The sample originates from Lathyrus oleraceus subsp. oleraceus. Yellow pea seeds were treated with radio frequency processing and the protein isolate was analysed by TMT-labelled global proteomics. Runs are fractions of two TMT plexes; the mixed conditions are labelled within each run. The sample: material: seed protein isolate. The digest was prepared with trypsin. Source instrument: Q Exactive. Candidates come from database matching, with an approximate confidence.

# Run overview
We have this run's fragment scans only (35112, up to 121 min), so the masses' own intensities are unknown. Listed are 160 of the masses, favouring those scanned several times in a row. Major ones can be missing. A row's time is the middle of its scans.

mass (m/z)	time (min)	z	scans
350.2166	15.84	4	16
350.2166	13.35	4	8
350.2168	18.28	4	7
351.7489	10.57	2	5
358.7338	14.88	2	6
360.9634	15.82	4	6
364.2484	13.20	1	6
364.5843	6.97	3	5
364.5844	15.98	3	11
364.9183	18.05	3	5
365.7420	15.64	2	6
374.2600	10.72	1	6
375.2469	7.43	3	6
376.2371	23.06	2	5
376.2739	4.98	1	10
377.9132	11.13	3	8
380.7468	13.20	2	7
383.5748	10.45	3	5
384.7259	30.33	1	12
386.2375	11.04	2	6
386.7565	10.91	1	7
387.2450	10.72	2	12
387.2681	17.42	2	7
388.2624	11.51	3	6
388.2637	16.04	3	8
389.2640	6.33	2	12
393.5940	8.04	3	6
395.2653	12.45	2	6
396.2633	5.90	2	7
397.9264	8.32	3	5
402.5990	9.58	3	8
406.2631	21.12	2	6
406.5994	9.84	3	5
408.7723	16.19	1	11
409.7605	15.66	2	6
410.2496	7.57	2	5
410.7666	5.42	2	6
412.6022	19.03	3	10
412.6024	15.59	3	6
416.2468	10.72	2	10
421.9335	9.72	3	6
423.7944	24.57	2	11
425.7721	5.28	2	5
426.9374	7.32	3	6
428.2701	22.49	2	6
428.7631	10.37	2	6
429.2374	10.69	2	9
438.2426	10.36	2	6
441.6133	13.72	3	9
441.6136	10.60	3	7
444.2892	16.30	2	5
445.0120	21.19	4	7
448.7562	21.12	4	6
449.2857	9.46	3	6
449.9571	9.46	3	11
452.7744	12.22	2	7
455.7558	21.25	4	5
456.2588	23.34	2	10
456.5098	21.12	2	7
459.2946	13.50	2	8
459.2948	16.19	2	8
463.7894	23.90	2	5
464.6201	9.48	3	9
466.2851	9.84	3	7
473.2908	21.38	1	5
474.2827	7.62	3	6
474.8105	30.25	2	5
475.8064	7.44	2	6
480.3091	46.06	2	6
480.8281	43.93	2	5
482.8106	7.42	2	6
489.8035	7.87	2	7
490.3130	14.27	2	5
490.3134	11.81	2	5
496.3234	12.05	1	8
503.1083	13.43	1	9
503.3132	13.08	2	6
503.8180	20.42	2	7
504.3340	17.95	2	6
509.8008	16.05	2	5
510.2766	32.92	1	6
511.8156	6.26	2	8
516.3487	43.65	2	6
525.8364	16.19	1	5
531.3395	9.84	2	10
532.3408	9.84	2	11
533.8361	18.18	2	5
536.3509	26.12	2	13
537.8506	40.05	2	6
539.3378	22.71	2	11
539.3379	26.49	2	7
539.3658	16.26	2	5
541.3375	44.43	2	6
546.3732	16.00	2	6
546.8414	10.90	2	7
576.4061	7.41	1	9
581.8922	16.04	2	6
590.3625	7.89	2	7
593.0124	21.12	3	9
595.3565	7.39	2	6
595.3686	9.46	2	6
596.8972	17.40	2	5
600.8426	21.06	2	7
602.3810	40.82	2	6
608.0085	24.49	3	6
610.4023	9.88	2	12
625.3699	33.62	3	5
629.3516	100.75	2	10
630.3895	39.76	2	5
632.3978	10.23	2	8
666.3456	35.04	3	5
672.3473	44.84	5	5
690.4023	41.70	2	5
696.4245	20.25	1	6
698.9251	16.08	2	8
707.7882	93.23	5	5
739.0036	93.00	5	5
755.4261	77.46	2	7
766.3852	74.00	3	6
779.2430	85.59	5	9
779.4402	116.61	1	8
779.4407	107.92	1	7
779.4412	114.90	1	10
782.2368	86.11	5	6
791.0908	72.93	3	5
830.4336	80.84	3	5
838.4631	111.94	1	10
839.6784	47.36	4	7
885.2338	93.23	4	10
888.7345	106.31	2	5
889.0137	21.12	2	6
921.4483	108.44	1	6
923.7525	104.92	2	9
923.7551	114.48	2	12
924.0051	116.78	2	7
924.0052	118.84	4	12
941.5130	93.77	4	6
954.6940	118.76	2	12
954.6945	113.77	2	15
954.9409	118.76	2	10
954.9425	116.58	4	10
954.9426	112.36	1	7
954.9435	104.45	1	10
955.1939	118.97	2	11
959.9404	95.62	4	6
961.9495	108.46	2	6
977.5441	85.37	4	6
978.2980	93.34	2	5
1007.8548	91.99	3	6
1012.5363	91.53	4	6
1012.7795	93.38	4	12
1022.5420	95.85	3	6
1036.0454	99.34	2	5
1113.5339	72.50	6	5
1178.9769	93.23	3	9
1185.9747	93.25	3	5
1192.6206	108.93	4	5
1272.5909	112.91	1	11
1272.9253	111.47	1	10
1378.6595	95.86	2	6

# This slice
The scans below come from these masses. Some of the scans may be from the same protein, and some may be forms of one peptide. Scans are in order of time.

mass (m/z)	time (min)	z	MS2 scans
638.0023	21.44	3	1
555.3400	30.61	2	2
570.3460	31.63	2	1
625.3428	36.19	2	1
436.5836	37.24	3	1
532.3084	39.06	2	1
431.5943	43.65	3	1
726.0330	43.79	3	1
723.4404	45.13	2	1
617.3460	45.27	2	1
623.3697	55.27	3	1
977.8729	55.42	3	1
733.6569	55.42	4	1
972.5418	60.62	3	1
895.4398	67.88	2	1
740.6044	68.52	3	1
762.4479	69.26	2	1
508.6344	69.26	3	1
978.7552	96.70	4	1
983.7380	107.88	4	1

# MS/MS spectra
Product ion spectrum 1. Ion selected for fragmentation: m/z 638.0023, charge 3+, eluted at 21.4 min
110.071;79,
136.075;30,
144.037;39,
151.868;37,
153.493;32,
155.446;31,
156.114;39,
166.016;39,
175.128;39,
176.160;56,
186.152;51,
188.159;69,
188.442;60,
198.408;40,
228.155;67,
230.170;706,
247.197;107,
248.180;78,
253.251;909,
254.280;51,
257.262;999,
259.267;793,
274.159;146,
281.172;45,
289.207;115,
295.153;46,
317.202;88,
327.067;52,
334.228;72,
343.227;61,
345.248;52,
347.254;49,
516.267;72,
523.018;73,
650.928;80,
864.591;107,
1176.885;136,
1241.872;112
Hits: unknown

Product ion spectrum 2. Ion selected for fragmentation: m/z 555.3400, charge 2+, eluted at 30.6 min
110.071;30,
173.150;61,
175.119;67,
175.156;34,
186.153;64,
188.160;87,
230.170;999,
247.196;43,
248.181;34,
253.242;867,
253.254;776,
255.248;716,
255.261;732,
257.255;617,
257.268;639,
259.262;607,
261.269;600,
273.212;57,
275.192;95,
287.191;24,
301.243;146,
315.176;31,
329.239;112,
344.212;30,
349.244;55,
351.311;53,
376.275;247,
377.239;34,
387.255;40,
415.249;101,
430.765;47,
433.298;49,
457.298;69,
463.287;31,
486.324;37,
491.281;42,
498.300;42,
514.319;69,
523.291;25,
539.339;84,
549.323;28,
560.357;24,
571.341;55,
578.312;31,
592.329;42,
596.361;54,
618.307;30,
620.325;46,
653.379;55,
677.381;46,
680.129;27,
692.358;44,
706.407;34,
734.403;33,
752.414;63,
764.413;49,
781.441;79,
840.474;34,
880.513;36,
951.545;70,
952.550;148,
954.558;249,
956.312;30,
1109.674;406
Hits:
- (tmt)-GGAVYGK(tmt), probability 90%
Source protein: Aldose 1-epimerase (KIW84_010805, A0A9D4YN18)
Peak annotations:
110.071;30 "unassigned",
173.150;61 "unassigned",
175.119;67 "unassigned",
175.156;34 "unassigned",
186.153;64 "unassigned",
188.160;87 "unassigned",
230.170;999 "tag ion",
247.196;43 "unassigned",
248.181;34 "unassigned",
253.242;867 "unassigned",
253.254;776 "unassigned",
255.248;716 "unassigned",
255.261;732 "unassigned",
257.255;617 "unassigned",
257.268;639 "unassigned",
259.262;607 "unassigned",
261.269;600 "unassigned",
273.212;57 "unassigned",
275.192;95 "unassigned",
287.191;24 "b1",
301.243;146 "unassigned",
315.176;31 "unassigned",
329.239;112 "unassigned",
344.212;30 "b2",
349.244;55 "unassigned",
351.311;53 "unassigned",
376.275;247 "y1",
377.239;34 "unassigned",
387.255;40 "a3",
415.249;101 "b3",
430.765;47 "unassigned",
433.298;49 "y2",
457.298;69 "unassigned",
463.287;31 "unassigned",
486.324;37 "a4",
491.281;42 "unassigned",
498.300;42 "unassigned",
514.319;69 "b4",
523.291;25 "unassigned",
539.339;84 "unassigned",
549.323;28 "unassigned",
560.357;24 "unassigned",
571.341;55 "unassigned",
578.312;31 "unassigned",
592.329;42 "unassigned",
596.361;54 "y3",
618.307;30 "unassigned",
620.325;46 "unassigned",
653.379;55 "unassigned",
677.381;46 "b5",
680.129;27 "unassigned",
692.358;44 "unassigned",
706.407;34 "a6",
734.403;33 "b6",
752.414;63 "unassigned",
764.413;49 "unassigned",
781.441;79 "unassigned",
840.474;34 "unassigned",
880.513;36 "unassigned",
951.545;70 "unassigned",
952.550;148 "unassigned",
954.558;249 "unassigned",
956.312;30 "unassigned",
1109.674;406 "prec"

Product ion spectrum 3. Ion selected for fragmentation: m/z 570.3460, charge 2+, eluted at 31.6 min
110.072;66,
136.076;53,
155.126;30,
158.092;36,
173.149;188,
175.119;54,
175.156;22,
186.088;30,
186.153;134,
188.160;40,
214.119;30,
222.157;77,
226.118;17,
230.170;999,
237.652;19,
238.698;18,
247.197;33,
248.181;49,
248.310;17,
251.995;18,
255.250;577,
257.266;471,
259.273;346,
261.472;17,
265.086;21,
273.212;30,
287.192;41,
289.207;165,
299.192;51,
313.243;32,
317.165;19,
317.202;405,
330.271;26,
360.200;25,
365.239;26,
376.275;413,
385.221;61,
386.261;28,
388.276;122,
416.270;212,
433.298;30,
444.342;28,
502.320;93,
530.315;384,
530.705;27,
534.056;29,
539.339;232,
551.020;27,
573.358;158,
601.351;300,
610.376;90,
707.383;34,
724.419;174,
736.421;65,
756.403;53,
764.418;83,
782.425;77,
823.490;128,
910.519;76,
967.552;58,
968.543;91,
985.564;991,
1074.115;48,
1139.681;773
Hits: no peptide assigned

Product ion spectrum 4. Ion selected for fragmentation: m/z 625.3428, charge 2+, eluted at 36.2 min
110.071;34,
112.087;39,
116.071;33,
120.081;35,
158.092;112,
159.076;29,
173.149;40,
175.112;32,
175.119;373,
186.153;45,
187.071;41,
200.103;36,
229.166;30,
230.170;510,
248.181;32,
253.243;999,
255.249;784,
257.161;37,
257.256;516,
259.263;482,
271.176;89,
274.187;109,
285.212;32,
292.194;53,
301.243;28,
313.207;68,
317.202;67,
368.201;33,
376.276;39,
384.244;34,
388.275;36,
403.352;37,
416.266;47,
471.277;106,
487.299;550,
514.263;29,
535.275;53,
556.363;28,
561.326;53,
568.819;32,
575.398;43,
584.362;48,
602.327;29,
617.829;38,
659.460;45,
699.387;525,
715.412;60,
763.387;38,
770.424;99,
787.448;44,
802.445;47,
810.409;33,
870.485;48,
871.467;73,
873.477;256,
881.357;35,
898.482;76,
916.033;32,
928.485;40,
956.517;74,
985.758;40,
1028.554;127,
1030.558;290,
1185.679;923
Hits:
- (tmt)-M(ox)ASIDAQLR, probability 99%
Source protein: Phosphoenolpyruvate carboxylase (P51062)
Peak annotations:
110.071;34 "unassigned",
112.087;39 "immonium R-NH3",
116.071;33 "unassigned",
120.081;35 "unassigned",
158.092;112 "y1-NH3",
159.076;29 "unassigned",
173.149;40 "unassigned",
175.112;32 "unassigned",
175.119;373 "y1",
186.153;45 "unassigned",
187.071;41 "unassigned",
200.103;36 "unassigned",
229.166;30 "unassigned",
230.170;510 "tag ion",
248.181;32 "unassigned",
253.243;999 "unassigned",
255.249;784 "unassigned",
257.161;37 "unassigned",
257.256;516 "unassigned",
259.263;482 "unassigned",
271.176;89 "y2-NH3",
274.187;109 "unassigned",
285.212;32 "unassigned",
292.194;53 "unassigned",
301.243;28 "unassigned",
313.207;68 "unassigned",
317.202;67 "unassigned",
368.201;33 "unassigned",
376.276;39 "unassigned",
384.244;34 "b2-CH4SO",
388.275;36 "unassigned",
403.352;37 "unassigned",
416.266;47 "y3",
471.277;106 "b3-CH4SO",
487.299;550 "y4",
514.263;29 "unassigned",
535.275;53 "b3",
556.363;28 "unassigned",
561.326;53 "unassigned",
568.819;32 "unassigned",
575.398;43 "unassigned",
584.362;48 "b4-CH4SO",
602.327;29 "y5",
617.829;38 "unassigned",
659.460;45 "unassigned",
699.387;525 "b5-CH4SO",
715.412;60 "y6",
763.387;38 "b5",
770.424;99 "b6-CH4SO",
787.448;44 "unassigned",
802.445;47 "y7",
810.409;33 "unassigned",
870.485;48 "unassigned",
871.467;73 "unassigned",
873.477;256 "y8",
881.357;35 "unassigned",
898.482;76 "b7-CH4SO",
916.033;32 "unassigned",
928.485;40 "unassigned",
956.517;74 "unassigned",
985.758;40 "unassigned",
1028.554;127 "unassigned",
1030.558;290 "unassigned",
1185.679;923 "unassigned"

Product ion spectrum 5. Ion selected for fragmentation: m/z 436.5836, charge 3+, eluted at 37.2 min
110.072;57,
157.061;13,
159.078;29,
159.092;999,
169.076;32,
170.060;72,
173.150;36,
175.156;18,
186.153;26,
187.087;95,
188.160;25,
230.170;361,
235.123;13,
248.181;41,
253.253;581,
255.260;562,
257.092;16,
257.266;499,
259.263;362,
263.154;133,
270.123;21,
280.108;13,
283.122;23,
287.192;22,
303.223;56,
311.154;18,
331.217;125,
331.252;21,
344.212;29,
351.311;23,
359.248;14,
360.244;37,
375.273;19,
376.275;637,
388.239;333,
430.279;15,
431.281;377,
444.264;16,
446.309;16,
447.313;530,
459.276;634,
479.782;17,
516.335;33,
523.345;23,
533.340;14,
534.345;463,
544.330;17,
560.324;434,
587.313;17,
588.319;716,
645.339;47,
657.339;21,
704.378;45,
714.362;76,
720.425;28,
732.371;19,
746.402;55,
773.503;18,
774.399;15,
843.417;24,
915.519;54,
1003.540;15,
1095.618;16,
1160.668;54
Hits:
- (tmt)-TGAEWSAK(tmt), probability 99%
Source protein: 60S acidic ribosomal protein P3 (KIW84_071542, A0A9D4ZW65)
Peak annotations:
110.072;57 "unassigned",
157.061;13 "unassigned",
159.078;29 "int SA",
159.092;999 "immonium W",
169.076;32 "unassigned",
170.060;72 "unassigned",
173.150;36 "unassigned",
175.156;18 "unassigned",
186.153;26 "unassigned",
187.087;95 "unassigned",
188.160;25 "unassigned",
230.170;361 "tag ion",
235.123;13 "unassigned",
248.181;41 "unassigned",
253.253;581 "unassigned",
255.260;562 "unassigned",
257.092;16 "unassigned",
257.266;499 "unassigned",
259.263;362 "unassigned",
263.154;133 "unassigned",
270.123;21 "unassigned",
280.108;13 "unassigned",
283.122;23 "unassigned",
287.192;22 "unassigned",
303.223;56 "a1",
311.154;18 "unassigned",
331.217;125 "b1",
331.252;21 "unassigned",
344.212;29 "unassigned",
351.311;23 "unassigned",
359.248;14 "y1-NH3",
360.244;37 "a2",
375.273;19 "unassigned",
376.275;637 "y1",
388.239;333 "b2",
430.279;15 "unassigned",
431.281;377 "a3",
444.264;16 "unassigned",
446.309;16 "unassigned",
447.313;530 "y2",
459.276;634 "b3",
479.782;17 "unassigned",
516.335;33 "y3-H2O",
523.345;23 "unassigned",
533.340;14 "unassigned",
534.345;463 "y3",
544.330;17 "unassigned",
560.324;434 "a4",
587.313;17 "unassigned",
588.319;716 "b4",
645.339;47 "unassigned",
657.339;21 "unassigned",
704.378;45 "unassigned",
714.362;76 "unassigned",
720.425;28 "y4",
732.371;19 "unassigned",
746.402;55 "a5",
773.503;18 "unassigned",
774.399;15 "b5",
843.417;24 "b6-H2O",
915.519;54 "unassigned",
1003.540;15 "unassigned",
1095.618;16 "unassigned",
1160.668;54 "unassigned"

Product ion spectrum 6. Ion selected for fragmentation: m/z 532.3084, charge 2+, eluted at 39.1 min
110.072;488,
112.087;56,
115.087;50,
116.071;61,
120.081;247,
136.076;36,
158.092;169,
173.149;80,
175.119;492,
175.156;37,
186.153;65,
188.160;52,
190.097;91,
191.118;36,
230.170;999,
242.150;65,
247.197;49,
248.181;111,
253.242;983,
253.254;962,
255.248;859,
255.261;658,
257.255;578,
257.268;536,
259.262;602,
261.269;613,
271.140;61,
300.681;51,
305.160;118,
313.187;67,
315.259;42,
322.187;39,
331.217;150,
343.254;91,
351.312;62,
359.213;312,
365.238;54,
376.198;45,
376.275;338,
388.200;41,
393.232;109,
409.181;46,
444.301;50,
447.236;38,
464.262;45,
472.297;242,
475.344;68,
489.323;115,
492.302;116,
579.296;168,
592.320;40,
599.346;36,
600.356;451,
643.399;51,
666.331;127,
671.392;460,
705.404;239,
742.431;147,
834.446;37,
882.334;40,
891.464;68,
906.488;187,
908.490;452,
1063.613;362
Hits:
- (tmt)-EIQAAFR, probability 99%
Source protein: Phosphoenolpyruvate carboxylase (P51062)
Peak annotations:
110.072;488 "unassigned",
112.087;56 "immonium R-NH3",
115.087;50 "unassigned",
116.071;61 "unassigned",
120.081;247 "immonium F",
136.076;36 "unassigned",
158.092;169 "y1-NH3",
173.149;80 "unassigned",
175.119;492 "y1",
175.156;37 "unassigned",
186.153;65 "unassigned",
188.160;52 "unassigned",
190.097;91 "unassigned",
191.118;36 "unassigned",
230.170;999 "tag ion",
242.150;65 "unassigned",
247.197;49 "unassigned",
248.181;111 "unassigned",
253.242;983 "unassigned",
253.254;962 "unassigned",
255.248;859 "unassigned",
255.261;658 "unassigned",
257.255;578 "unassigned",
257.268;536 "unassigned",
259.262;602 "unassigned",
261.269;613 "unassigned",
271.140;61 "int QAA",
300.681;51 "unassigned",
305.160;118 "y2-NH3",
313.187;67 "int IQA",
315.259;42 "unassigned",
322.187;39 "y2",
331.217;150 "a1",
343.254;91 "unassigned",
351.312;62 "unassigned",
359.213;312 "b1",
365.238;54 "unassigned",
376.198;45 "y3-NH3",
376.275;338 "unassigned",
388.200;41 "unassigned",
393.232;109 "unassigned",
409.181;46 "unassigned",
444.301;50 "a2",
447.236;38 "y4-NH3",
464.262;45 "y4",
472.297;242 "b2",
475.344;68 "unassigned",
489.323;115 "unassigned",
492.302;116 "unassigned",
579.296;168 "unassigned",
592.320;40 "y5",
599.346;36 "unassigned",
600.356;451 "b3",
643.399;51 "a4",
666.331;127 "unassigned",
671.392;460 "b4",
705.404;239 "y6",
742.431;147 "b5",
834.446;37 "unassigned",
882.334;40 "unassigned",
891.464;68 "unassigned",
906.488;187 "unassigned",
908.490;452 "unassigned",
1063.613;362 "prec"

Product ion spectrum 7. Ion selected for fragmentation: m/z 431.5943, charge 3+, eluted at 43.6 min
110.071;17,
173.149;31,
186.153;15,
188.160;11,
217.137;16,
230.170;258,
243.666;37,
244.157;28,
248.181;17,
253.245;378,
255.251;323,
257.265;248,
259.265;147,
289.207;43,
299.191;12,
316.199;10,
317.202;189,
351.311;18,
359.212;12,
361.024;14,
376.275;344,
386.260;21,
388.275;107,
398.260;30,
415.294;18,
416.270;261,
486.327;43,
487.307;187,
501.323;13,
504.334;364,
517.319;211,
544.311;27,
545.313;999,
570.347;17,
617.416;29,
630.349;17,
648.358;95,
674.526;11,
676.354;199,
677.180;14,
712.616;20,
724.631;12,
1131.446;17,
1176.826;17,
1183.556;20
Hits:
- (tmt)-SVEMIQK(tmt), probability 95%
Source protein: Pyruvate kinase (KIW84_011328, A0A9D4YNY4)
Peak annotations:
110.071;17 "unassigned",
173.149;31 "unassigned",
186.153;15 "unassigned",
188.160;11 "unassigned",
217.137;16 "unassigned",
230.170;258 "tag ion",
243.666;37 "unassigned",
244.157;28 "y2-NH3^2",
248.181;17 "unassigned",
253.245;378 "unassigned",
255.251;323 "unassigned",
257.265;248 "unassigned",
259.265;147 "unassigned",
289.207;43 "a1",
299.191;12 "unassigned",
316.199;10 "unassigned",
317.202;189 "b1",
351.311;18 "unassigned",
359.212;12 "unassigned",
361.024;14 "unassigned",
376.275;344 "y1",
386.260;21 "unassigned",
388.275;107 "a2",
398.260;30 "b2-H2O",
415.294;18 "unassigned",
416.270;261 "b2",
486.327;43 "y2-H2O",
487.307;187 "y2-NH3",
501.323;13 "unassigned",
504.334;364 "y2",
517.319;211 "a3",
544.311;27 "unassigned",
545.313;999 "b3",
570.347;17 "unassigned",
617.416;29 "y3",
630.349;17 "unassigned",
648.358;95 "a4",
674.526;11 "unassigned",
676.354;199 "b4",
677.180;14 "unassigned",
712.616;20 "unassigned",
724.631;12 "unassigned",
1131.446;17 "unassigned",
1176.826;17 "unassigned",
1183.556;20 "unassigned"

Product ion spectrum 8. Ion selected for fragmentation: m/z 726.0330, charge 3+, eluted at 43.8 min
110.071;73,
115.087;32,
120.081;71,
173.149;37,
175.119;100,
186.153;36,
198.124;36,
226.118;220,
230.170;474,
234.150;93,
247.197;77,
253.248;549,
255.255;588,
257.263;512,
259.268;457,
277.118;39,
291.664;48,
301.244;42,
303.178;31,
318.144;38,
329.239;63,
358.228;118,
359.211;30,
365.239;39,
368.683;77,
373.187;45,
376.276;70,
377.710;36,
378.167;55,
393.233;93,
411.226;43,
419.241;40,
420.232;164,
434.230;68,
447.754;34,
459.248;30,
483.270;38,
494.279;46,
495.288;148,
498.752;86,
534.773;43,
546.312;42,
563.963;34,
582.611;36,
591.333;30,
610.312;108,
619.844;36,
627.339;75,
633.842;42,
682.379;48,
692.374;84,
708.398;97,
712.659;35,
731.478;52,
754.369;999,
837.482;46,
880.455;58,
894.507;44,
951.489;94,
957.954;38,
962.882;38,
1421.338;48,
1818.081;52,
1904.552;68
Hits:
- (tmt)-QHSGDIEASAASTFEIQR, probability 99%
Source protein: 60S acidic ribosomal protein P3 (KIW84_071542, A0A9D4ZW65)
Peak annotations:
110.071;73 "immonium H",
115.087;32 "unassigned",
120.081;71 "immonium F",
173.149;37 "unassigned",
175.119;100 "y1",
186.153;36 "unassigned",
198.124;36 "unassigned",
226.118;220 "unassigned",
230.170;474 "tag ion",
234.150;93 "unassigned",
247.197;77 "unassigned",
253.248;549 "unassigned",
255.255;588 "unassigned",
257.263;512 "unassigned",
259.268;457 "unassigned",
277.118;39 "unassigned",
291.664;48 "b3^2",
301.244;42 "unassigned",
303.178;31 "y2",
318.144;38 "unassigned",
329.239;63 "unassigned",
358.228;118 "b1",
359.211;30 "unassigned",
365.239;39 "unassigned",
368.683;77 "b5-H2O^2",
373.187;45 "unassigned",
376.276;70 "unassigned",
377.710;36 "unassigned",
378.167;55 "int TFE",
393.233;93 "unassigned",
411.226;43 "unassigned",
419.241;40 "unassigned",
420.232;164 "unassigned",
434.230;68 "b6^2",
447.754;34 "unassigned",
459.248;30 "unassigned",
483.270;38 "unassigned",
494.279;46 "unassigned",
495.288;148 "b2",
498.752;86 "b7^2",
534.773;43 "unassigned",
546.312;42 "unassigned",
563.963;34 "unassigned",
582.611;36 "unassigned",
591.333;30 "unassigned",
610.312;108 "unassigned",
619.844;36 "unassigned",
627.339;75 "unassigned",
633.842;42 "unassigned",
682.379;48 "unassigned",
692.374;84 "y5",
708.398;97 "unassigned",
712.659;35 "unassigned",
731.478;52 "unassigned",
754.369;999 "b5",
837.482;46 "unassigned",
880.455;58 "y7",
894.507;44 "unassigned",
951.489;94 "y8",
957.954;38 "unassigned",
962.882;38 "unassigned",
1421.338;48 "unassigned",
1818.081;52 "unassigned",
1904.552;68 "unassigned"

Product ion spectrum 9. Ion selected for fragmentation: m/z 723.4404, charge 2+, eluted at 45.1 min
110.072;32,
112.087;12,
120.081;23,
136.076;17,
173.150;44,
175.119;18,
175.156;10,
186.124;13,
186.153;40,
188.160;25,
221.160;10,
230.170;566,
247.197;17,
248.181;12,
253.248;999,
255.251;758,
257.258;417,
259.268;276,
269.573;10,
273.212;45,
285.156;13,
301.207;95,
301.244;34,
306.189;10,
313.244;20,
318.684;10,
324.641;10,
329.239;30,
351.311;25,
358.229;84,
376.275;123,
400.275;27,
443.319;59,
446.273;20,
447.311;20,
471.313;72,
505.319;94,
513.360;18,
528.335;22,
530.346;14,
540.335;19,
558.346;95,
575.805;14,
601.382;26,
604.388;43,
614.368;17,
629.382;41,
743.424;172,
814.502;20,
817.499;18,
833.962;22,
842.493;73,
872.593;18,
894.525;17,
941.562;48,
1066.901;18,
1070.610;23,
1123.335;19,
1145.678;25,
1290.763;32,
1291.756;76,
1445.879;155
Hits:
- (tmt)-AGLSANVVEK(tmt), probability 99%
Source protein: Pullulanase 1 (KIW84_064685, A0A9D4WD95)
Peak annotations:
110.072;32 "unassigned",
112.087;12 "unassigned",
120.081;23 "unassigned",
136.076;17 "unassigned",
173.150;44 "unassigned",
175.119;18 "unassigned",
175.156;10 "unassigned",
186.124;13 "unassigned",
186.153;40 "unassigned",
188.160;25 "unassigned",
221.160;10 "unassigned",
230.170;566 "tag ion",
247.197;17 "unassigned",
248.181;12 "unassigned",
253.248;999 "unassigned",
255.251;758 "unassigned",
257.258;417 "unassigned",
259.268;276 "unassigned",
269.573;10 "unassigned",
273.212;45 "a1",
285.156;13 "int ANV",
301.207;95 "b1",
301.244;34 "unassigned",
306.189;10 "unassigned",
313.244;20 "unassigned",
318.684;10 "unassigned",
324.641;10 "unassigned",
329.239;30 "unassigned",
351.311;25 "unassigned",
358.229;84 "b2",
376.275;123 "y1",
400.275;27 "unassigned",
443.319;59 "a3",
446.273;20 "unassigned",
447.311;20 "unassigned",
471.313;72 "b3",
505.319;94 "y2",
513.360;18 "unassigned",
528.335;22 "unassigned",
530.346;14 "a4",
540.335;19 "b4-H2O",
558.346;95 "b4",
575.805;14 "unassigned",
601.382;26 "unassigned",
604.388;43 "y3",
614.368;17 "unassigned",
629.382;41 "b5",
743.424;172 "b6",
814.502;20 "a7",
817.499;18 "y5",
833.962;22 "unassigned",
842.493;73 "b7",
872.593;18 "unassigned",
894.525;17 "unassigned",
941.562;48 "b8",
1066.901;18 "unassigned",
1070.610;23 "b9",
1123.335;19 "unassigned",
1145.678;25 "y9",
1290.763;32 "unassigned",
1291.756;76 "unassigned",
1445.879;155 "prec"

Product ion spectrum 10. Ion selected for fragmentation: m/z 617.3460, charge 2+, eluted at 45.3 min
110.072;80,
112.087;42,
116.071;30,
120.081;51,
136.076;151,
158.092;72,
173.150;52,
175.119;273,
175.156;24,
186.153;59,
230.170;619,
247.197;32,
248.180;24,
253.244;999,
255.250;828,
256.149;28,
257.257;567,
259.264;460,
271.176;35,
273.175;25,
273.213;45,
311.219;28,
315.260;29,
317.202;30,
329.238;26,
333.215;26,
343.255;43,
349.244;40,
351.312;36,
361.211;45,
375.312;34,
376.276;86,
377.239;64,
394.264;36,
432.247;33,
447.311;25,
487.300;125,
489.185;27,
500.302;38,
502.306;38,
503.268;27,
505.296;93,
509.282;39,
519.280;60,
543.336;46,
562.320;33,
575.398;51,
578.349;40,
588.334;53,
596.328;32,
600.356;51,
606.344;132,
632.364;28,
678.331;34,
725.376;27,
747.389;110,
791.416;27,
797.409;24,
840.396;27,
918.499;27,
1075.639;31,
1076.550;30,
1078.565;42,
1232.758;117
Compared with scan 4, the neutral mass is about 15.99 Da lighter. Recurring here: that scan's y1 and y4. Moved by the same mass: that scan's b3 to 519.280, b5 to 747.389.
Hits:
- (tmt)-MASIDAQLR, probability 90%
Source protein: Phosphoenolpyruvate carboxylase (P51062)
Peak annotations:
110.072;80 "unassigned",
112.087;42 "immonium R-NH3",
116.071;30 "unassigned",
120.081;51 "unassigned",
136.076;151 "unassigned",
158.092;72 "y1-NH3",
173.150;52 "unassigned",
175.119;273 "y1",
175.156;24 "unassigned",
186.153;59 "unassigned",
230.170;619 "tag ion",
247.197;32 "unassigned",
248.180;24 "unassigned",
253.244;999 "unassigned",
255.250;828 "unassigned",
256.149;28 "unassigned",
257.257;567 "unassigned",
259.264;460 "unassigned",
271.176;35 "y2-NH3",
273.175;25 "unassigned",
273.213;45 "unassigned",
311.219;28 "unassigned",
315.260;29 "unassigned",
317.202;30 "unassigned",
329.238;26 "unassigned",
333.215;26 "a1",
343.255;43 "unassigned",
349.244;40 "unassigned",
351.312;36 "unassigned",
361.211;45 "b1",
375.312;34 "unassigned",
376.276;86 "unassigned",
377.239;64 "unassigned",
394.264;36 "unassigned",
432.247;33 "b2",
447.311;25 "unassigned",
487.300;125 "y4",
489.185;27 "unassigned",
500.302;38 "unassigned",
502.306;38 "unassigned",
503.268;27 "unassigned",
505.296;93 "unassigned",
509.282;39 "unassigned",
519.280;60 "b3",
543.336;46 "unassigned",
562.320;33 "unassigned",
575.398;51 "unassigned",
578.349;40 "unassigned",
588.334;53 "unassigned",
596.328;32 "unassigned",
600.356;51 "unassigned",
606.344;132 "unassigned",
632.364;28 "b4",
678.331;34 "unassigned",
725.376;27 "unassigned",
747.389;110 "b5",
791.416;27 "unassigned",
797.409;24 "unassigned",
840.396;27 "unassigned",
918.499;27 "unassigned",
1075.639;31 "unassigned",
1076.550;30 "unassigned",
1078.565;42 "unassigned",
1232.758;117 "unassigned"

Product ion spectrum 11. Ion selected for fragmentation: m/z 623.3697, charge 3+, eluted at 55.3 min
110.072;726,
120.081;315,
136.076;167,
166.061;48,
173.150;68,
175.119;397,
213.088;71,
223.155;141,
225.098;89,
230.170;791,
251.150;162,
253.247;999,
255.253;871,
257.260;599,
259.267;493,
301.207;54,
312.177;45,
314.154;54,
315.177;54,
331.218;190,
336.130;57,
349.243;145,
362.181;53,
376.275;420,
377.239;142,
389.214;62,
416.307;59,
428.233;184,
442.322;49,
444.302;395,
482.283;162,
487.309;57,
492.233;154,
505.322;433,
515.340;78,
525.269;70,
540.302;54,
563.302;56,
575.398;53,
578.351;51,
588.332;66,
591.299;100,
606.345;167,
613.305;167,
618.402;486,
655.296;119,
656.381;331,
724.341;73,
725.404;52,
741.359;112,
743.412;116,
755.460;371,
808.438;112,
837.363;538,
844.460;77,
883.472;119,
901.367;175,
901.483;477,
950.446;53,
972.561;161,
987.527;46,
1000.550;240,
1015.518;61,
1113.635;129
Hits:
- (tmt)-TLPDSTGVLHLEK(tmt), probability 99%
Source protein: Pullulanase 1 (KIW84_064685, A0A9D4WD95)
Peak annotations:
110.072;726 "immonium H",
120.081;315 "unassigned",
136.076;167 "unassigned",
166.061;48 "unassigned",
173.150;68 "unassigned",
175.119;397 "unassigned",
213.088;71 "unassigned",
223.155;141 "unassigned",
225.098;89 "unassigned",
230.170;791 "tag ion",
251.150;162 "unassigned",
253.247;999 "unassigned",
255.253;871 "unassigned",
257.260;599 "unassigned",
259.267;493 "unassigned",
301.207;54 "unassigned",
312.177;45 "unassigned",
314.154;54 "unassigned",
315.177;54 "unassigned",
331.218;190 "b1",
336.130;57 "unassigned",
349.243;145 "unassigned",
362.181;53 "unassigned",
376.275;420 "y1",
377.239;142 "unassigned",
389.214;62 "unassigned",
416.307;59 "a2",
428.233;184 "unassigned",
442.322;49 "unassigned",
444.302;395 "b2",
482.283;162 "unassigned",
487.309;57 "y2-H2O",
492.233;154 "unassigned",
505.322;433 "y2",
515.340;78 "unassigned",
525.269;70 "unassigned",
540.302;54 "unassigned",
563.302;56 "unassigned",
575.398;53 "unassigned",
578.351;51 "unassigned",
588.332;66 "unassigned",
591.299;100 "unassigned",
606.345;167 "unassigned",
613.305;167 "unassigned",
618.402;486 "y3",
655.296;119 "unassigned",
656.381;331 "b4",
724.341;73 "unassigned",
725.404;52 "b5-H2O",
741.359;112 "unassigned",
743.412;116 "b5",
755.460;371 "y4",
808.438;112 "unassigned",
837.363;538 "unassigned",
844.460;77 "b6",
883.472;119 "b7-H2O",
901.367;175 "unassigned",
901.483;477 "b7",
950.446;53 "unassigned",
972.561;161 "a8",
987.527;46 "unassigned",
1000.550;240 "b8",
1015.518;61 "unassigned",
1113.635;129 "b9"

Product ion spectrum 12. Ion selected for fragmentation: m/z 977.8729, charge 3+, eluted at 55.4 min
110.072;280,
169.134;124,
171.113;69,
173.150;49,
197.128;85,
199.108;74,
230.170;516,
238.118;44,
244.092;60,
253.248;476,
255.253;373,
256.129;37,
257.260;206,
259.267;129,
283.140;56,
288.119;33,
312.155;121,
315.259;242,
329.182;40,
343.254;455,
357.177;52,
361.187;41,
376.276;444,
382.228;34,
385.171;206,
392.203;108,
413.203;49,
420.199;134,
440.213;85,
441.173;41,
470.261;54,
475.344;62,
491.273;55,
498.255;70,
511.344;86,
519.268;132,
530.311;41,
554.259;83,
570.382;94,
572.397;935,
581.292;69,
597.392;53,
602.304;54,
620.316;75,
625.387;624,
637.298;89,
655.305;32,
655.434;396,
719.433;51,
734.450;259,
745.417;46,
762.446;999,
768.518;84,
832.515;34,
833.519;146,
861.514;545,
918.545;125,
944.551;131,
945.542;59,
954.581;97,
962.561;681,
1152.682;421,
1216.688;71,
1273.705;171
Hits:
- (tmt)-IPANHVTPVDQNTVPTGEIM(ox)PVK(tmt), probability 99%
Source protein: Aldose 1-epimerase (KIW84_010805, A0A9D4YN18)
Peak annotations:
110.072;280 "immonium H",
169.134;124 "int PV-CO",
171.113;69 "int TP-CO",
173.150;49 "unassigned",
197.128;85 "int PV",
199.108;74 "int TP",
230.170;516 "tag ion",
238.118;44 "int PTG-H2O",
244.092;60 "int DQ",
253.248;476 "unassigned",
255.253;373 "unassigned",
256.129;37 "int PTG",
257.260;206 "unassigned",
259.267;129 "unassigned",
283.140;56 "int PAN",
288.119;33 "int TGE",
312.155;121 "int PVD",
315.259;242 "a1",
329.182;40 "unassigned",
343.254;455 "b1",
357.177;52 "unassigned",
361.187;41 "unassigned",
376.276;444 "y1",
382.228;34 "unassigned",
385.171;206 "int PTGE",
392.203;108 "unassigned",
413.203;49 "int TPVD",
420.199;134 "int PANH",
440.213;85 "int PVDQ",
441.173;41 "unassigned",
470.261;54 "unassigned",
475.344;62 "y2",
491.273;55 "unassigned",
498.255;70 "int PTGEI",
511.344;86 "b3",
519.268;132 "int PANHV",
530.311;41 "b8^2",
554.259;83 "int PVDQN",
570.382;94 "unassigned",
572.397;935 "y3",
581.292;69 "unassigned",
597.392;53 "a4",
602.304;54 "unassigned",
620.316;75 "int PANHVT",
625.387;624 "b4",
637.298;89 "unassigned",
655.305;32 "int PVDQNT",
655.434;396 "y4-CH4SO",
719.433;51 "y4",
734.450;259 "a5",
745.417;46 "b5-NH3",
762.446;999 "b5",
768.518;84 "y5-CH4SO",
832.515;34 "y5",
833.519;146 "a6",
861.514;545 "b6",
918.545;125 "unassigned",
944.551;131 "b7-H2O",
945.542;59 "b7-NH3",
954.581;97 "y7-CH4SO",
962.561;681 "b7",
1152.682;421 "y9-CH4SO",
1216.688;71 "y9",
1273.705;171 "b10"

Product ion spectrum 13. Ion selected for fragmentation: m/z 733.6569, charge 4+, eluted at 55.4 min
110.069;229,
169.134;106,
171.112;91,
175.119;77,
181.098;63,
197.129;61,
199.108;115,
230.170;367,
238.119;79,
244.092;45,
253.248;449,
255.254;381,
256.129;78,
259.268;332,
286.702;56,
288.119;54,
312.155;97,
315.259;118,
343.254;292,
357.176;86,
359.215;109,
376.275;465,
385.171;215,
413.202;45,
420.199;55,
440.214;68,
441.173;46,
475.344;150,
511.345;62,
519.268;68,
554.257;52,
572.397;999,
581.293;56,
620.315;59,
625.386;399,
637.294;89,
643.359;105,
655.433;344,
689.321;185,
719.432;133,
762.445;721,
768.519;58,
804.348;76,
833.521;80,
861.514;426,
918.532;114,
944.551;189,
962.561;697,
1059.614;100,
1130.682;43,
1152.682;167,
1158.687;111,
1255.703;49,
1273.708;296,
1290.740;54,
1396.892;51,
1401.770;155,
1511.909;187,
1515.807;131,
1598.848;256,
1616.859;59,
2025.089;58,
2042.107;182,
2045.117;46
Same neutral mass as scan 12, at another charge and at about the same time. The peaks in common include scan 12's b5, b6, b7, b10, y1, y2, y3 and y4.
Hits:
- (tmt)-IPANHVTPVDQNTVPTGEIM(ox)PVK(tmt), probability 99%
Source protein: Aldose 1-epimerase (KIW84_010805, A0A9D4YN18)
Peak annotations:
110.069;229 "immonium H",
169.134;106 "int PV-CO",
171.112;91 "int TP-CO",
175.119;77 "unassigned",
181.098;63 "int TP-H2O",
197.129;61 "int PV",
199.108;115 "int TP",
230.170;367 "tag ion",
238.119;79 "int PTG-H2O",
244.092;45 "int DQ",
253.248;449 "unassigned",
255.254;381 "unassigned",
256.129;78 "int PTG",
259.268;332 "unassigned",
286.702;56 "y3^2",
288.119;54 "int TGE",
312.155;97 "int PVD",
315.259;118 "a1",
343.254;292 "b1",
357.176;86 "unassigned",
359.215;109 "unassigned",
376.275;465 "y1",
385.171;215 "int PTGE",
413.202;45 "int TPVD",
420.199;55 "int PANH",
440.214;68 "int PVDQ",
441.173;46 "unassigned",
475.344;150 "y2",
511.345;62 "b3",
519.268;68 "int PANHV",
554.257;52 "int PVDQN",
572.397;999 "y3",
581.293;56 "unassigned",
620.315;59 "int PANHVT",
625.386;399 "b4",
637.294;89 "unassigned",
643.359;105 "unassigned",
655.433;344 "y4-CH4SO",
689.321;185 "unassigned",
719.432;133 "y4",
762.445;721 "b5",
768.519;58 "y5-CH4SO",
804.348;76 "unassigned",
833.521;80 "a6",
861.514;426 "b6",
918.532;114 "unassigned",
944.551;189 "b7-H2O",
962.561;697 "b7",
1059.614;100 "b8",
1130.682;43 "a9",
1152.682;167 "y9-CH4SO",
1158.687;111 "b9",
1255.703;49 "b10-H2O",
1273.708;296 "b10",
1290.740;54 "unassigned",
1396.892;51 "unassigned",
1401.770;155 "b11",
1511.909;187 "unassigned",
1515.807;131 "b12",
1598.848;256 "b13-H2O",
1616.859;59 "b13",
2025.089;58 "unassigned",
2042.107;182 "unassigned",
2045.117;46 "unassigned"

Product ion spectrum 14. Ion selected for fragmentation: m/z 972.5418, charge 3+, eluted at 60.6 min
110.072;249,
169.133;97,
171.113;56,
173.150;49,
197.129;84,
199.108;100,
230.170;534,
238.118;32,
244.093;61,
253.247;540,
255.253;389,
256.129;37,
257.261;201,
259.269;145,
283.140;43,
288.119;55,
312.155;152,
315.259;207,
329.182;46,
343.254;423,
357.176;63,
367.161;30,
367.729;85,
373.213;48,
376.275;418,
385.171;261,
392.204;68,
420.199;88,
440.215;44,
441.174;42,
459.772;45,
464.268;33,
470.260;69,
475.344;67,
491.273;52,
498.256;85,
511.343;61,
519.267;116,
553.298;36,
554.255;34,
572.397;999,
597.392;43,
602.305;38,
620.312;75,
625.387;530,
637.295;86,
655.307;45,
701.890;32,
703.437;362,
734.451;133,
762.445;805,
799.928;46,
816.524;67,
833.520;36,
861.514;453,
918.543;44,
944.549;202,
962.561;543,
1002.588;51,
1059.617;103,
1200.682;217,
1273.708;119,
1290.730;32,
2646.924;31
Compared with scan 12, the neutral mass is about 15.99 Da lighter. Shared peaks include that scan's b4, b5, b6, b7, b10, y1, y2 and y3. Shifted by that mass: that scan's y4 to 703.437, y5 to 816.524, y9 to 1200.682.
Hits:
- (tmt)-IPANHVTPVDQNTVPTGEIMPVK(tmt), probability 99%
Source protein: Aldose 1-epimerase (KIW84_010805, A0A9D4YN18)
Peak annotations:
110.072;249 "immonium H",
169.133;97 "int PV-CO",
171.113;56 "int TP-CO",
173.150;49 "unassigned",
197.129;84 "int PV",
199.108;100 "int TP",
230.170;534 "tag ion",
238.118;32 "int PTG-H2O",
244.093;61 "int DQ",
253.247;540 "unassigned",
255.253;389 "unassigned",
256.129;37 "int PTG",
257.261;201 "unassigned",
259.269;145 "unassigned",
283.140;43 "int PAN",
288.119;55 "int TGE",
312.155;152 "int PVD",
315.259;207 "a1",
329.182;46 "unassigned",
343.254;423 "b1",
357.176;63 "unassigned",
367.161;30 "unassigned",
367.729;85 "unassigned",
373.213;48 "b5-NH3^2",
376.275;418 "y1",
385.171;261 "int PTGE",
392.204;68 "unassigned",
420.199;88 "int PANH",
440.215;44 "int PVDQ",
441.174;42 "unassigned",
459.772;45 "unassigned",
464.268;33 "unassigned",
470.260;69 "unassigned",
475.344;67 "y2",
491.273;52 "unassigned",
498.256;85 "int PTGEI",
511.343;61 "b3",
519.267;116 "int PANHV",
553.298;36 "unassigned",
554.255;34 "int PVDQN",
572.397;999 "y3",
597.392;43 "a4",
602.305;38 "unassigned",
620.312;75 "int PANHVT",
625.387;530 "b4",
637.295;86 "unassigned",
655.307;45 "int PVDQNT",
701.890;32 "unassigned",
703.437;362 "y4",
734.451;133 "a5",
762.445;805 "b5",
799.928;46 "b13-H2O^2",
816.524;67 "y5",
833.520;36 "a6",
861.514;453 "b6",
918.543;44 "unassigned",
944.549;202 "b7-H2O",
962.561;543 "b7",
1002.588;51 "y7",
1059.617;103 "b8",
1200.682;217 "y9",
1273.708;119 "b10",
1290.730;32 "unassigned",
2646.924;31 "unassigned"

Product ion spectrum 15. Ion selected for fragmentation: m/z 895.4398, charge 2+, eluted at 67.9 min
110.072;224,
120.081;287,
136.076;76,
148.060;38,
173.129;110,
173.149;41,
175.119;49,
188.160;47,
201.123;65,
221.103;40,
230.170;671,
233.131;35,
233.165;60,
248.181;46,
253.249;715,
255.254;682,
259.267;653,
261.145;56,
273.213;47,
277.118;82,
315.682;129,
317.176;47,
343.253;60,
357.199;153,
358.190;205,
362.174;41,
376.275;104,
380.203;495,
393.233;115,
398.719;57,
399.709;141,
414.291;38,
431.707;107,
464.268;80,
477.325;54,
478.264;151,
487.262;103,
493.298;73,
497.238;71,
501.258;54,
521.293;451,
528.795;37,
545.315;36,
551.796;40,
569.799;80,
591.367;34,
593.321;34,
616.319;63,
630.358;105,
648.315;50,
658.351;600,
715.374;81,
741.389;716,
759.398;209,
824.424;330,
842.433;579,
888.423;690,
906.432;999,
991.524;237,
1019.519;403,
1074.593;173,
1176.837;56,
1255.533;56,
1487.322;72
Hits:
- (tmt)-YQHTM(ox)LFEFSIE, probability 90%
Source protein: Aldose 1-epimerase (KIW84_010805, A0A9D4YN18)
Peak annotations:
110.072;224 "immonium H",
120.081;287 "immonium F",
136.076;76 "immonium Y",
148.060;38 "y1",
173.129;110 "int SI-CO",
173.149;41 "unassigned",
175.119;49 "unassigned",
188.160;47 "unassigned",
201.123;65 "int SI",
221.103;40 "unassigned",
230.170;671 "tag ion",
233.131;35 "unassigned",
233.165;60 "unassigned",
248.181;46 "unassigned",
253.249;715 "unassigned",
255.254;682 "unassigned",
259.267;653 "unassigned",
261.145;56 "y2",
273.213;47 "unassigned",
277.118;82 "int FE",
315.682;129 "unassigned",
317.176;47 "unassigned",
343.253;60 "unassigned",
357.199;153 "unassigned",
358.190;205 "unassigned",
362.174;41 "int TM(ox)L",
376.275;104 "unassigned",
380.203;495 "unassigned",
393.233;115 "b1",
398.719;57 "unassigned",
399.709;141 "unassigned",
414.291;38 "unassigned",
431.707;107 "unassigned",
464.268;80 "unassigned",
477.325;54 "unassigned",
478.264;151 "unassigned",
487.262;103 "unassigned",
493.298;73 "a2",
497.238;71 "unassigned",
501.258;54 "b6-H2O^2",
521.293;451 "b2",
528.795;37 "unassigned",
545.315;36 "unassigned",
551.796;40 "unassigned",
569.799;80 "unassigned",
591.367;34 "unassigned",
593.321;34 "unassigned",
616.319;63 "unassigned",
630.358;105 "a3",
648.315;50 "b8^2",
658.351;600 "b3",
715.374;81 "unassigned",
741.389;716 "b4-H2O",
759.398;209 "b4",
824.424;330 "unassigned",
842.433;579 "b5-CH4SO",
888.423;690 "b5-H2O",
906.432;999 "b5",
991.524;237 "a6",
1019.519;403 "b6",
1074.593;173 "unassigned",
1176.837;56 "unassigned",
1255.533;56 "unassigned",
1487.322;72 "unassigned"

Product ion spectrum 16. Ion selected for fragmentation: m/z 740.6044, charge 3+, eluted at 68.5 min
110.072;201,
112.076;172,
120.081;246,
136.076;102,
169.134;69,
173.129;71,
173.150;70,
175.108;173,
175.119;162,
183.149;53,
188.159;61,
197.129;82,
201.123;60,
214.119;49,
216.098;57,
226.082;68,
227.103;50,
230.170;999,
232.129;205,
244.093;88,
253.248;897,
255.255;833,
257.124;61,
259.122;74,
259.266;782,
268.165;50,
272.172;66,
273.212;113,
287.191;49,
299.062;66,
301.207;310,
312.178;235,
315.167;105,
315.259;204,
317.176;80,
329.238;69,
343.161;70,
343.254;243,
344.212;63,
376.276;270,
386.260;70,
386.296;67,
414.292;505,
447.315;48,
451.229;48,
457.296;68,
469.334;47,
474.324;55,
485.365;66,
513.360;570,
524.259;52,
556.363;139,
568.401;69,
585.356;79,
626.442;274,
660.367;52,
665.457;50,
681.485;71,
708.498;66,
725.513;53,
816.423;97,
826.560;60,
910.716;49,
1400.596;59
Hits: not identified

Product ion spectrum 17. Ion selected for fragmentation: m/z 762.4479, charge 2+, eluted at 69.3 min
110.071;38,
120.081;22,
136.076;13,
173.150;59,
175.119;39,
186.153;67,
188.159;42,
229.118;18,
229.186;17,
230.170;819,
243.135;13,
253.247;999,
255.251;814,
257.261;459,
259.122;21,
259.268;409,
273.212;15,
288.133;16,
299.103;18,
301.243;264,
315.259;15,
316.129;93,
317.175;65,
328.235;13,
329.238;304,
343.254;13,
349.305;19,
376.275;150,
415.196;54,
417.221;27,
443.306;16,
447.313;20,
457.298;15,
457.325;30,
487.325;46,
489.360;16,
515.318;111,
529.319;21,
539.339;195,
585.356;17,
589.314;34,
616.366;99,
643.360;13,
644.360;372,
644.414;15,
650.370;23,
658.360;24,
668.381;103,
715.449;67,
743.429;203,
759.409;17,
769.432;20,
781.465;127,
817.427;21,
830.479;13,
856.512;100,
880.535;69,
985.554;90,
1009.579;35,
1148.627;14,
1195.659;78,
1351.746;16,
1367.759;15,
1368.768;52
Hits:
- (tmt)-VWEVIEYK(tmt), probability 99%
Source protein: Aldose 1-epimerase (KIW84_010805, A0A9D4YN18)
Peak annotations:
110.071;38 "unassigned",
120.081;22 "unassigned",
136.076;13 "immonium Y",
173.150;59 "unassigned",
175.119;39 "unassigned",
186.153;67 "unassigned",
188.159;42 "unassigned",
229.118;18 "unassigned",
229.186;17 "unassigned",
230.170;819 "tag ion",
243.135;13 "unassigned",
253.247;999 "unassigned",
255.251;814 "unassigned",
257.261;459 "unassigned",
259.122;21 "unassigned",
259.268;409 "unassigned",
273.212;15 "unassigned",
288.133;16 "unassigned",
299.103;18 "unassigned",
301.243;264 "a1",
315.259;15 "unassigned",
316.129;93 "unassigned",
317.175;65 "unassigned",
328.235;13 "unassigned",
329.238;304 "b1",
343.254;13 "unassigned",
349.305;19 "unassigned",
376.275;150 "y1",
415.196;54 "int WEV",
417.221;27 "unassigned",
443.306;16 "unassigned",
447.313;20 "unassigned",
457.298;15 "unassigned",
457.325;30 "unassigned",
487.325;46 "a2",
489.360;16 "unassigned",
515.318;111 "b2",
529.319;21 "unassigned",
539.339;195 "y2",
585.356;17 "unassigned",
589.314;34 "unassigned",
616.366;99 "a3",
643.360;13 "unassigned",
644.360;372 "b3",
644.414;15 "unassigned",
650.370;23 "y3-H2O",
658.360;24 "unassigned",
668.381;103 "y3",
715.449;67 "unassigned",
743.429;203 "b4",
759.409;17 "unassigned",
769.432;20 "unassigned",
781.465;127 "y4",
817.427;21 "unassigned",
830.479;13 "unassigned",
856.512;100 "b5",
880.535;69 "y5",
985.554;90 "b6",
1009.579;35 "y6",
1148.627;14 "b7",
1195.659;78 "y7",
1351.746;16 "unassigned",
1367.759;15 "unassigned",
1368.768;52 "unassigned"

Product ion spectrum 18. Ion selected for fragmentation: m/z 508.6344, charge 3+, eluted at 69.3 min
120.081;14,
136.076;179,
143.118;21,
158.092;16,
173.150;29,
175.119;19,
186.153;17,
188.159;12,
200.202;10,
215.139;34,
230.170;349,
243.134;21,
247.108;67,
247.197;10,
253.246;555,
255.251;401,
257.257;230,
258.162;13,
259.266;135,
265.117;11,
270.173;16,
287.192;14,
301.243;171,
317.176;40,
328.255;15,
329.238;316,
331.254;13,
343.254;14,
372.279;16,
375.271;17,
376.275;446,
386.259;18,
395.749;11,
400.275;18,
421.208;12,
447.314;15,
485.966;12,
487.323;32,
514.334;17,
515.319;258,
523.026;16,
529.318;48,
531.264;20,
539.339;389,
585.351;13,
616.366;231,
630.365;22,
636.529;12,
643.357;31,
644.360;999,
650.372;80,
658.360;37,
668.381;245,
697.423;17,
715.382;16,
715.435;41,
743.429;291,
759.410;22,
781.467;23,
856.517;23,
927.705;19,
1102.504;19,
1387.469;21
Same neutral mass as scan 17, at another charge and at about the same time. The peaks in common include that scan's b2, b3, b4, b5, y1, y2, y3 and y4.
Hits:
- (tmt)-VWEVIEYK(tmt), probability 99%
Source protein: Aldose 1-epimerase (KIW84_010805, A0A9D4YN18)
Peak annotations:
120.081;14 "unassigned",
136.076;179 "immonium Y",
143.118;21 "unassigned",
158.092;16 "unassigned",
173.150;29 "unassigned",
175.119;19 "unassigned",
186.153;17 "unassigned",
188.159;12 "unassigned",
200.202;10 "unassigned",
215.139;34 "int IE-CO",
230.170;349 "tag ion",
243.134;21 "int IE",
247.108;67 "unassigned",
247.197;10 "unassigned",
253.246;555 "unassigned",
255.251;401 "unassigned",
257.257;230 "unassigned",
258.162;13 "unassigned",
259.266;135 "unassigned",
265.117;11 "unassigned",
270.173;16 "y2^2",
287.192;14 "unassigned",
301.243;171 "a1",
317.176;40 "unassigned",
328.255;15 "unassigned",
329.238;316 "b1",
331.254;13 "unassigned",
343.254;14 "unassigned",
372.279;16 "unassigned",
375.271;17 "unassigned",
376.275;446 "y1",
386.259;18 "unassigned",
395.749;11 "unassigned",
400.275;18 "unassigned",
421.208;12 "unassigned",
447.314;15 "unassigned",
485.966;12 "unassigned",
487.323;32 "a2",
514.334;17 "unassigned",
515.319;258 "b2",
523.026;16 "unassigned",
529.318;48 "unassigned",
531.264;20 "unassigned",
539.339;389 "y2",
585.351;13 "unassigned",
616.366;231 "a3",
630.365;22 "unassigned",
636.529;12 "unassigned",
643.357;31 "unassigned",
644.360;999 "b3",
650.372;80 "y3-H2O",
658.360;37 "unassigned",
668.381;245 "y3",
697.423;17 "unassigned",
715.382;16 "unassigned",
715.435;41 "a4",
743.429;291 "b4",
759.410;22 "unassigned",
781.467;23 "y4",
856.517;23 "b5",
927.705;19 "unassigned",
1102.504;19 "unassigned",
1387.469;21 "unassigned"

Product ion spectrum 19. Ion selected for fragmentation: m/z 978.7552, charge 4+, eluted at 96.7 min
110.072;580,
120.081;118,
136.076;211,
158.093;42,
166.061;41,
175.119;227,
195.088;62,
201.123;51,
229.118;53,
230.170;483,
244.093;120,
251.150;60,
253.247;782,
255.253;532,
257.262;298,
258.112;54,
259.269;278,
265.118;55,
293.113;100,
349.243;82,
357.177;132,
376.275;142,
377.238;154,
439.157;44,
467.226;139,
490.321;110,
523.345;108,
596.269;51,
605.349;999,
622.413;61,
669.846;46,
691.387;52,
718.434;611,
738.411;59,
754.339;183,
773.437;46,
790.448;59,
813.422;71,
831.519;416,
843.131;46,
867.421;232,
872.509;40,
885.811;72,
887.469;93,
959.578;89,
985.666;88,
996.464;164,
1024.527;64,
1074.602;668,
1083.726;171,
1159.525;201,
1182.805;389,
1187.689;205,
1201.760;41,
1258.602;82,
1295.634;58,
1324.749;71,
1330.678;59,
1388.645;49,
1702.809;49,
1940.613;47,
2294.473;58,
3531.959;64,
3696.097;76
Hits:
- (tmt)-FLDILQDLHGEDLK(tmt)DSVQEVYELSAEYER, probability 99%
Source protein: Phosphoenolpyruvate carboxylase (P51062)
Peak annotations:
110.072;580 "immonium H",
120.081;118 "immonium F",
136.076;211 "immonium Y",
158.093;42 "y1-NH3",
166.061;41 "unassigned",
175.119;227 "y1",
195.088;62 "int HG",
201.123;51 "int LS",
229.118;53 "int LD",
230.170;483 "tag ion",
244.093;120 "int QD",
251.150;60 "int LH",
253.247;782 "unassigned",
255.253;532 "unassigned",
257.262;298 "unassigned",
258.112;54 "unassigned",
259.269;278 "unassigned",
265.118;55 "int YE-CO",
293.113;100 "int YE",
349.243;82 "a1",
357.177;132 "int LQD",
376.275;142 "unassigned",
377.238;154 "b1",
439.157;44 "int HGED",
467.226;139 "y3",
490.321;110 "b2",
523.345;108 "unassigned",
596.269;51 "y4",
605.349;999 "b3",
622.413;61 "unassigned",
669.846;46 "unassigned",
691.387;52 "b10^2",
718.434;611 "b4",
738.411;59 "unassigned",
754.339;183 "y6",
773.437;46 "unassigned",
790.448;59 "unassigned",
813.422;71 "b12^2",
831.519;416 "b5",
843.131;46 "unassigned",
867.421;232 "y7",
872.509;40 "unassigned",
885.811;72 "unassigned",
887.469;93 "unassigned",
959.578;89 "b6",
985.666;88 "unassigned",
996.464;164 "y8",
1024.527;64 "unassigned",
1074.602;668 "b7",
1083.726;171 "unassigned",
1159.525;201 "y9",
1182.805;389 "unassigned",
1187.689;205 "b8",
1201.760;41 "unassigned",
1258.602;82 "y10",
1295.634;58 "unassigned",
1324.749;71 "b9",
1330.678;59 "unassigned",
1388.645;49 "unassigned",
1702.809;49 "unassigned",
1940.613;47 "unassigned",
2294.473;58 "unassigned",
3531.959;64 "unassigned",
3696.097;76 "unassigned"

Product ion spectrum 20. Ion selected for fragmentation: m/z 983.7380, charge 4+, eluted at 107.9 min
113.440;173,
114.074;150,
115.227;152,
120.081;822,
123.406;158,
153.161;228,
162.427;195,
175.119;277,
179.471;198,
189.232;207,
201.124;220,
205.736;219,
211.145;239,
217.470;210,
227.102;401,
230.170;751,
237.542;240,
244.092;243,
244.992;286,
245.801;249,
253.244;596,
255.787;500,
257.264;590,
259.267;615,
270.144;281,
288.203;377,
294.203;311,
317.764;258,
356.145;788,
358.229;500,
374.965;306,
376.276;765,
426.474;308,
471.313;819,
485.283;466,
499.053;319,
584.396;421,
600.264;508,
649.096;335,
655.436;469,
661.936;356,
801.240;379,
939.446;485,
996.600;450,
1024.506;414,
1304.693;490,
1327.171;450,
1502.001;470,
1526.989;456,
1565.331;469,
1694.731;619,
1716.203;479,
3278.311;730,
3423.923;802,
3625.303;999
Hits:
- [+229.1629]-QLLANENSDIPEETTFTNVEQFLEPLELC[+45.9877]YR picked at isotope +1, probability 75%
- [+229.1629]-QLLANEN[+0.9840]SDIPEETTFTNVEQFLEPLELC[+45.9877]YR, probability 5%
- [+229.1629]-QLLANENSDIPEETTFTN[+0.9840]VEQFLEPLELC[+45.9877]YR, probability 5%
Deamidation and a 13C precursor both add about 1 Da.
Source protein: a variant or close relative of Phosphoenolpyruvate carboxylase (P51062)
Peak annotations, taking the likeliest candidate:
113.440;173 "unassigned",
114.074;150 "unassigned",
115.227;152 "unassigned",
120.081;822 "immonium F",
123.406;158 "unassigned",
153.161;228 "unassigned",
162.427;195 "unassigned",
175.119;277 "y1",
179.471;198 "unassigned",
189.232;207 "unassigned",
201.124;220 "unassigned",
205.736;219 "unassigned",
211.145;239 "unassigned",
217.470;210 "unassigned",
227.102;401 "unassigned",
230.170;751 "tag ion",
237.542;240 "unassigned",
244.092;243 "y3^2",
244.992;286 "unassigned",
245.801;249 "unassigned",
253.244;596 "unassigned",
255.787;500 "unassigned",
257.264;590 "unassigned",
259.267;615 "unassigned",
270.144;281 "unassigned",
288.203;377 "unassigned",
294.203;311 "unassigned",
317.764;258 "unassigned",
356.145;788 "int PEE",
358.229;500 "b1",
374.965;306 "unassigned",
376.276;765 "unassigned",
426.474;308 "unassigned",
471.313;819 "b2",
485.283;466 "unassigned",
499.053;319 "unassigned",
584.396;421 "b3",
600.264;508 "y4",
649.096;335 "unassigned",
655.436;469 "b4",
661.936;356 "unassigned",
801.240;379 "unassigned",
939.446;485 "y7",
996.600;450 "unassigned",
1024.506;414 "unassigned",
1304.693;490 "unassigned",
1327.171;450 "unassigned",
1502.001;470 "unassigned",
1526.989;456 "unassigned",
1565.331;469 "unassigned",
1694.731;619 "unassigned",
1716.203;479 "unassigned",
3278.311;730 "unassigned",
3423.923;802 "unassigned",
3625.303;999 "unassigned"

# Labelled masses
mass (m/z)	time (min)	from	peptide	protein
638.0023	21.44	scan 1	not assigned	-
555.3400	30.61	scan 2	(tmt)-GGAVYGK(tmt)	Aldose 1-epimerase (A0A9D4YN18)
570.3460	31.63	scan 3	not assigned	-
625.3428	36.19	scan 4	(tmt)-M(ox)ASIDAQLR	Phosphoenolpyruvate carboxylase (P51062)
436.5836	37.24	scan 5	(tmt)-TGAEWSAK(tmt)	60S acidic ribosomal protein P3 (A0A9D4ZW65)
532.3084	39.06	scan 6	(tmt)-EIQAAFR	Phosphoenolpyruvate carboxylase (P51062)
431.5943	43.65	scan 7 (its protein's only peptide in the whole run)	(tmt)-SVEMIQK(tmt)	Pyruvate kinase (A0A9D4YNY4) (rests on one peptide)
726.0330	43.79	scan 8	(tmt)-QHSGDIEASAASTFEIQR	60S acidic ribosomal protein P3 (A0A9D4ZW65)
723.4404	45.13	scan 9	(tmt)-AGLSANVVEK(tmt)	Pullulanase 1 (A0A9D4WD95)
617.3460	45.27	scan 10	(tmt)-MASIDAQLR	Phosphoenolpyruvate carboxylase (P51062)
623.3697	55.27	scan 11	(tmt)-TLPDSTGVLHLEK(tmt)	Pullulanase 1 (A0A9D4WD95)
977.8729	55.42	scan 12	(tmt)-IPANHVTPVDQNTVPTGEIM(ox)PVK(tmt)	Aldose 1-epimerase (A0A9D4YN18)
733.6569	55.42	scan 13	(tmt)-IPANHVTPVDQNTVPTGEIM(ox)PVK(tmt)	Aldose 1-epimerase (A0A9D4YN18)
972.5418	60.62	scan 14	(tmt)-IPANHVTPVDQNTVPTGEIMPVK(tmt)	Aldose 1-epimerase (A0A9D4YN18)
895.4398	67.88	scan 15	(tmt)-YQHTM(ox)LFEFSIE	Aldose 1-epimerase (A0A9D4YN18)
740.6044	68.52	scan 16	not assigned	-
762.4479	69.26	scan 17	(tmt)-VWEVIEYK(tmt)	Aldose 1-epimerase (A0A9D4YN18)
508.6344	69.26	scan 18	(tmt)-VWEVIEYK(tmt)	Aldose 1-epimerase (A0A9D4YN18)
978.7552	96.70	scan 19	(tmt)-FLDILQDLHGEDLK(tmt)DSVQEVYELSAEYER	Phosphoenolpyruvate carboxylase (P51062)
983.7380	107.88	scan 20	[+229.1629]-QLLANENSDIPEETTFTNVEQFLEPLELC[+45.9877]YR picked at isotope +1 (uncertain)	a variant or close relative of Phosphoenolpyruvate carboxylase (P51062)

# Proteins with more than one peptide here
- Scans 2, 12, 13, 14, 15, 17 and 18: 4 peptides of Aldose 1-epimerase (KIW84_010805, A0A9D4YN18). These scans cover residues 107-114, 188-210, 287-293 and 324-335 of its 335 residues.
- Scans 4, 6, 10, 19 and 20: 4 peptides of Phosphoenolpyruvate carboxylase (P51062) or of its close relatives.
- Scans 5 and 8: 2 peptides of 60S acidic ribosomal protein P3 (KIW84_071542, A0A9D4ZW65). These scans cover residues 145-170 of its 254 residues.
- Scans 9 and 11: 2 peptides of Pullulanase 1 (KIW84_064685, A0A9D4WD95). These scans cover residues 127-136 and 349-361 of its 952 residues.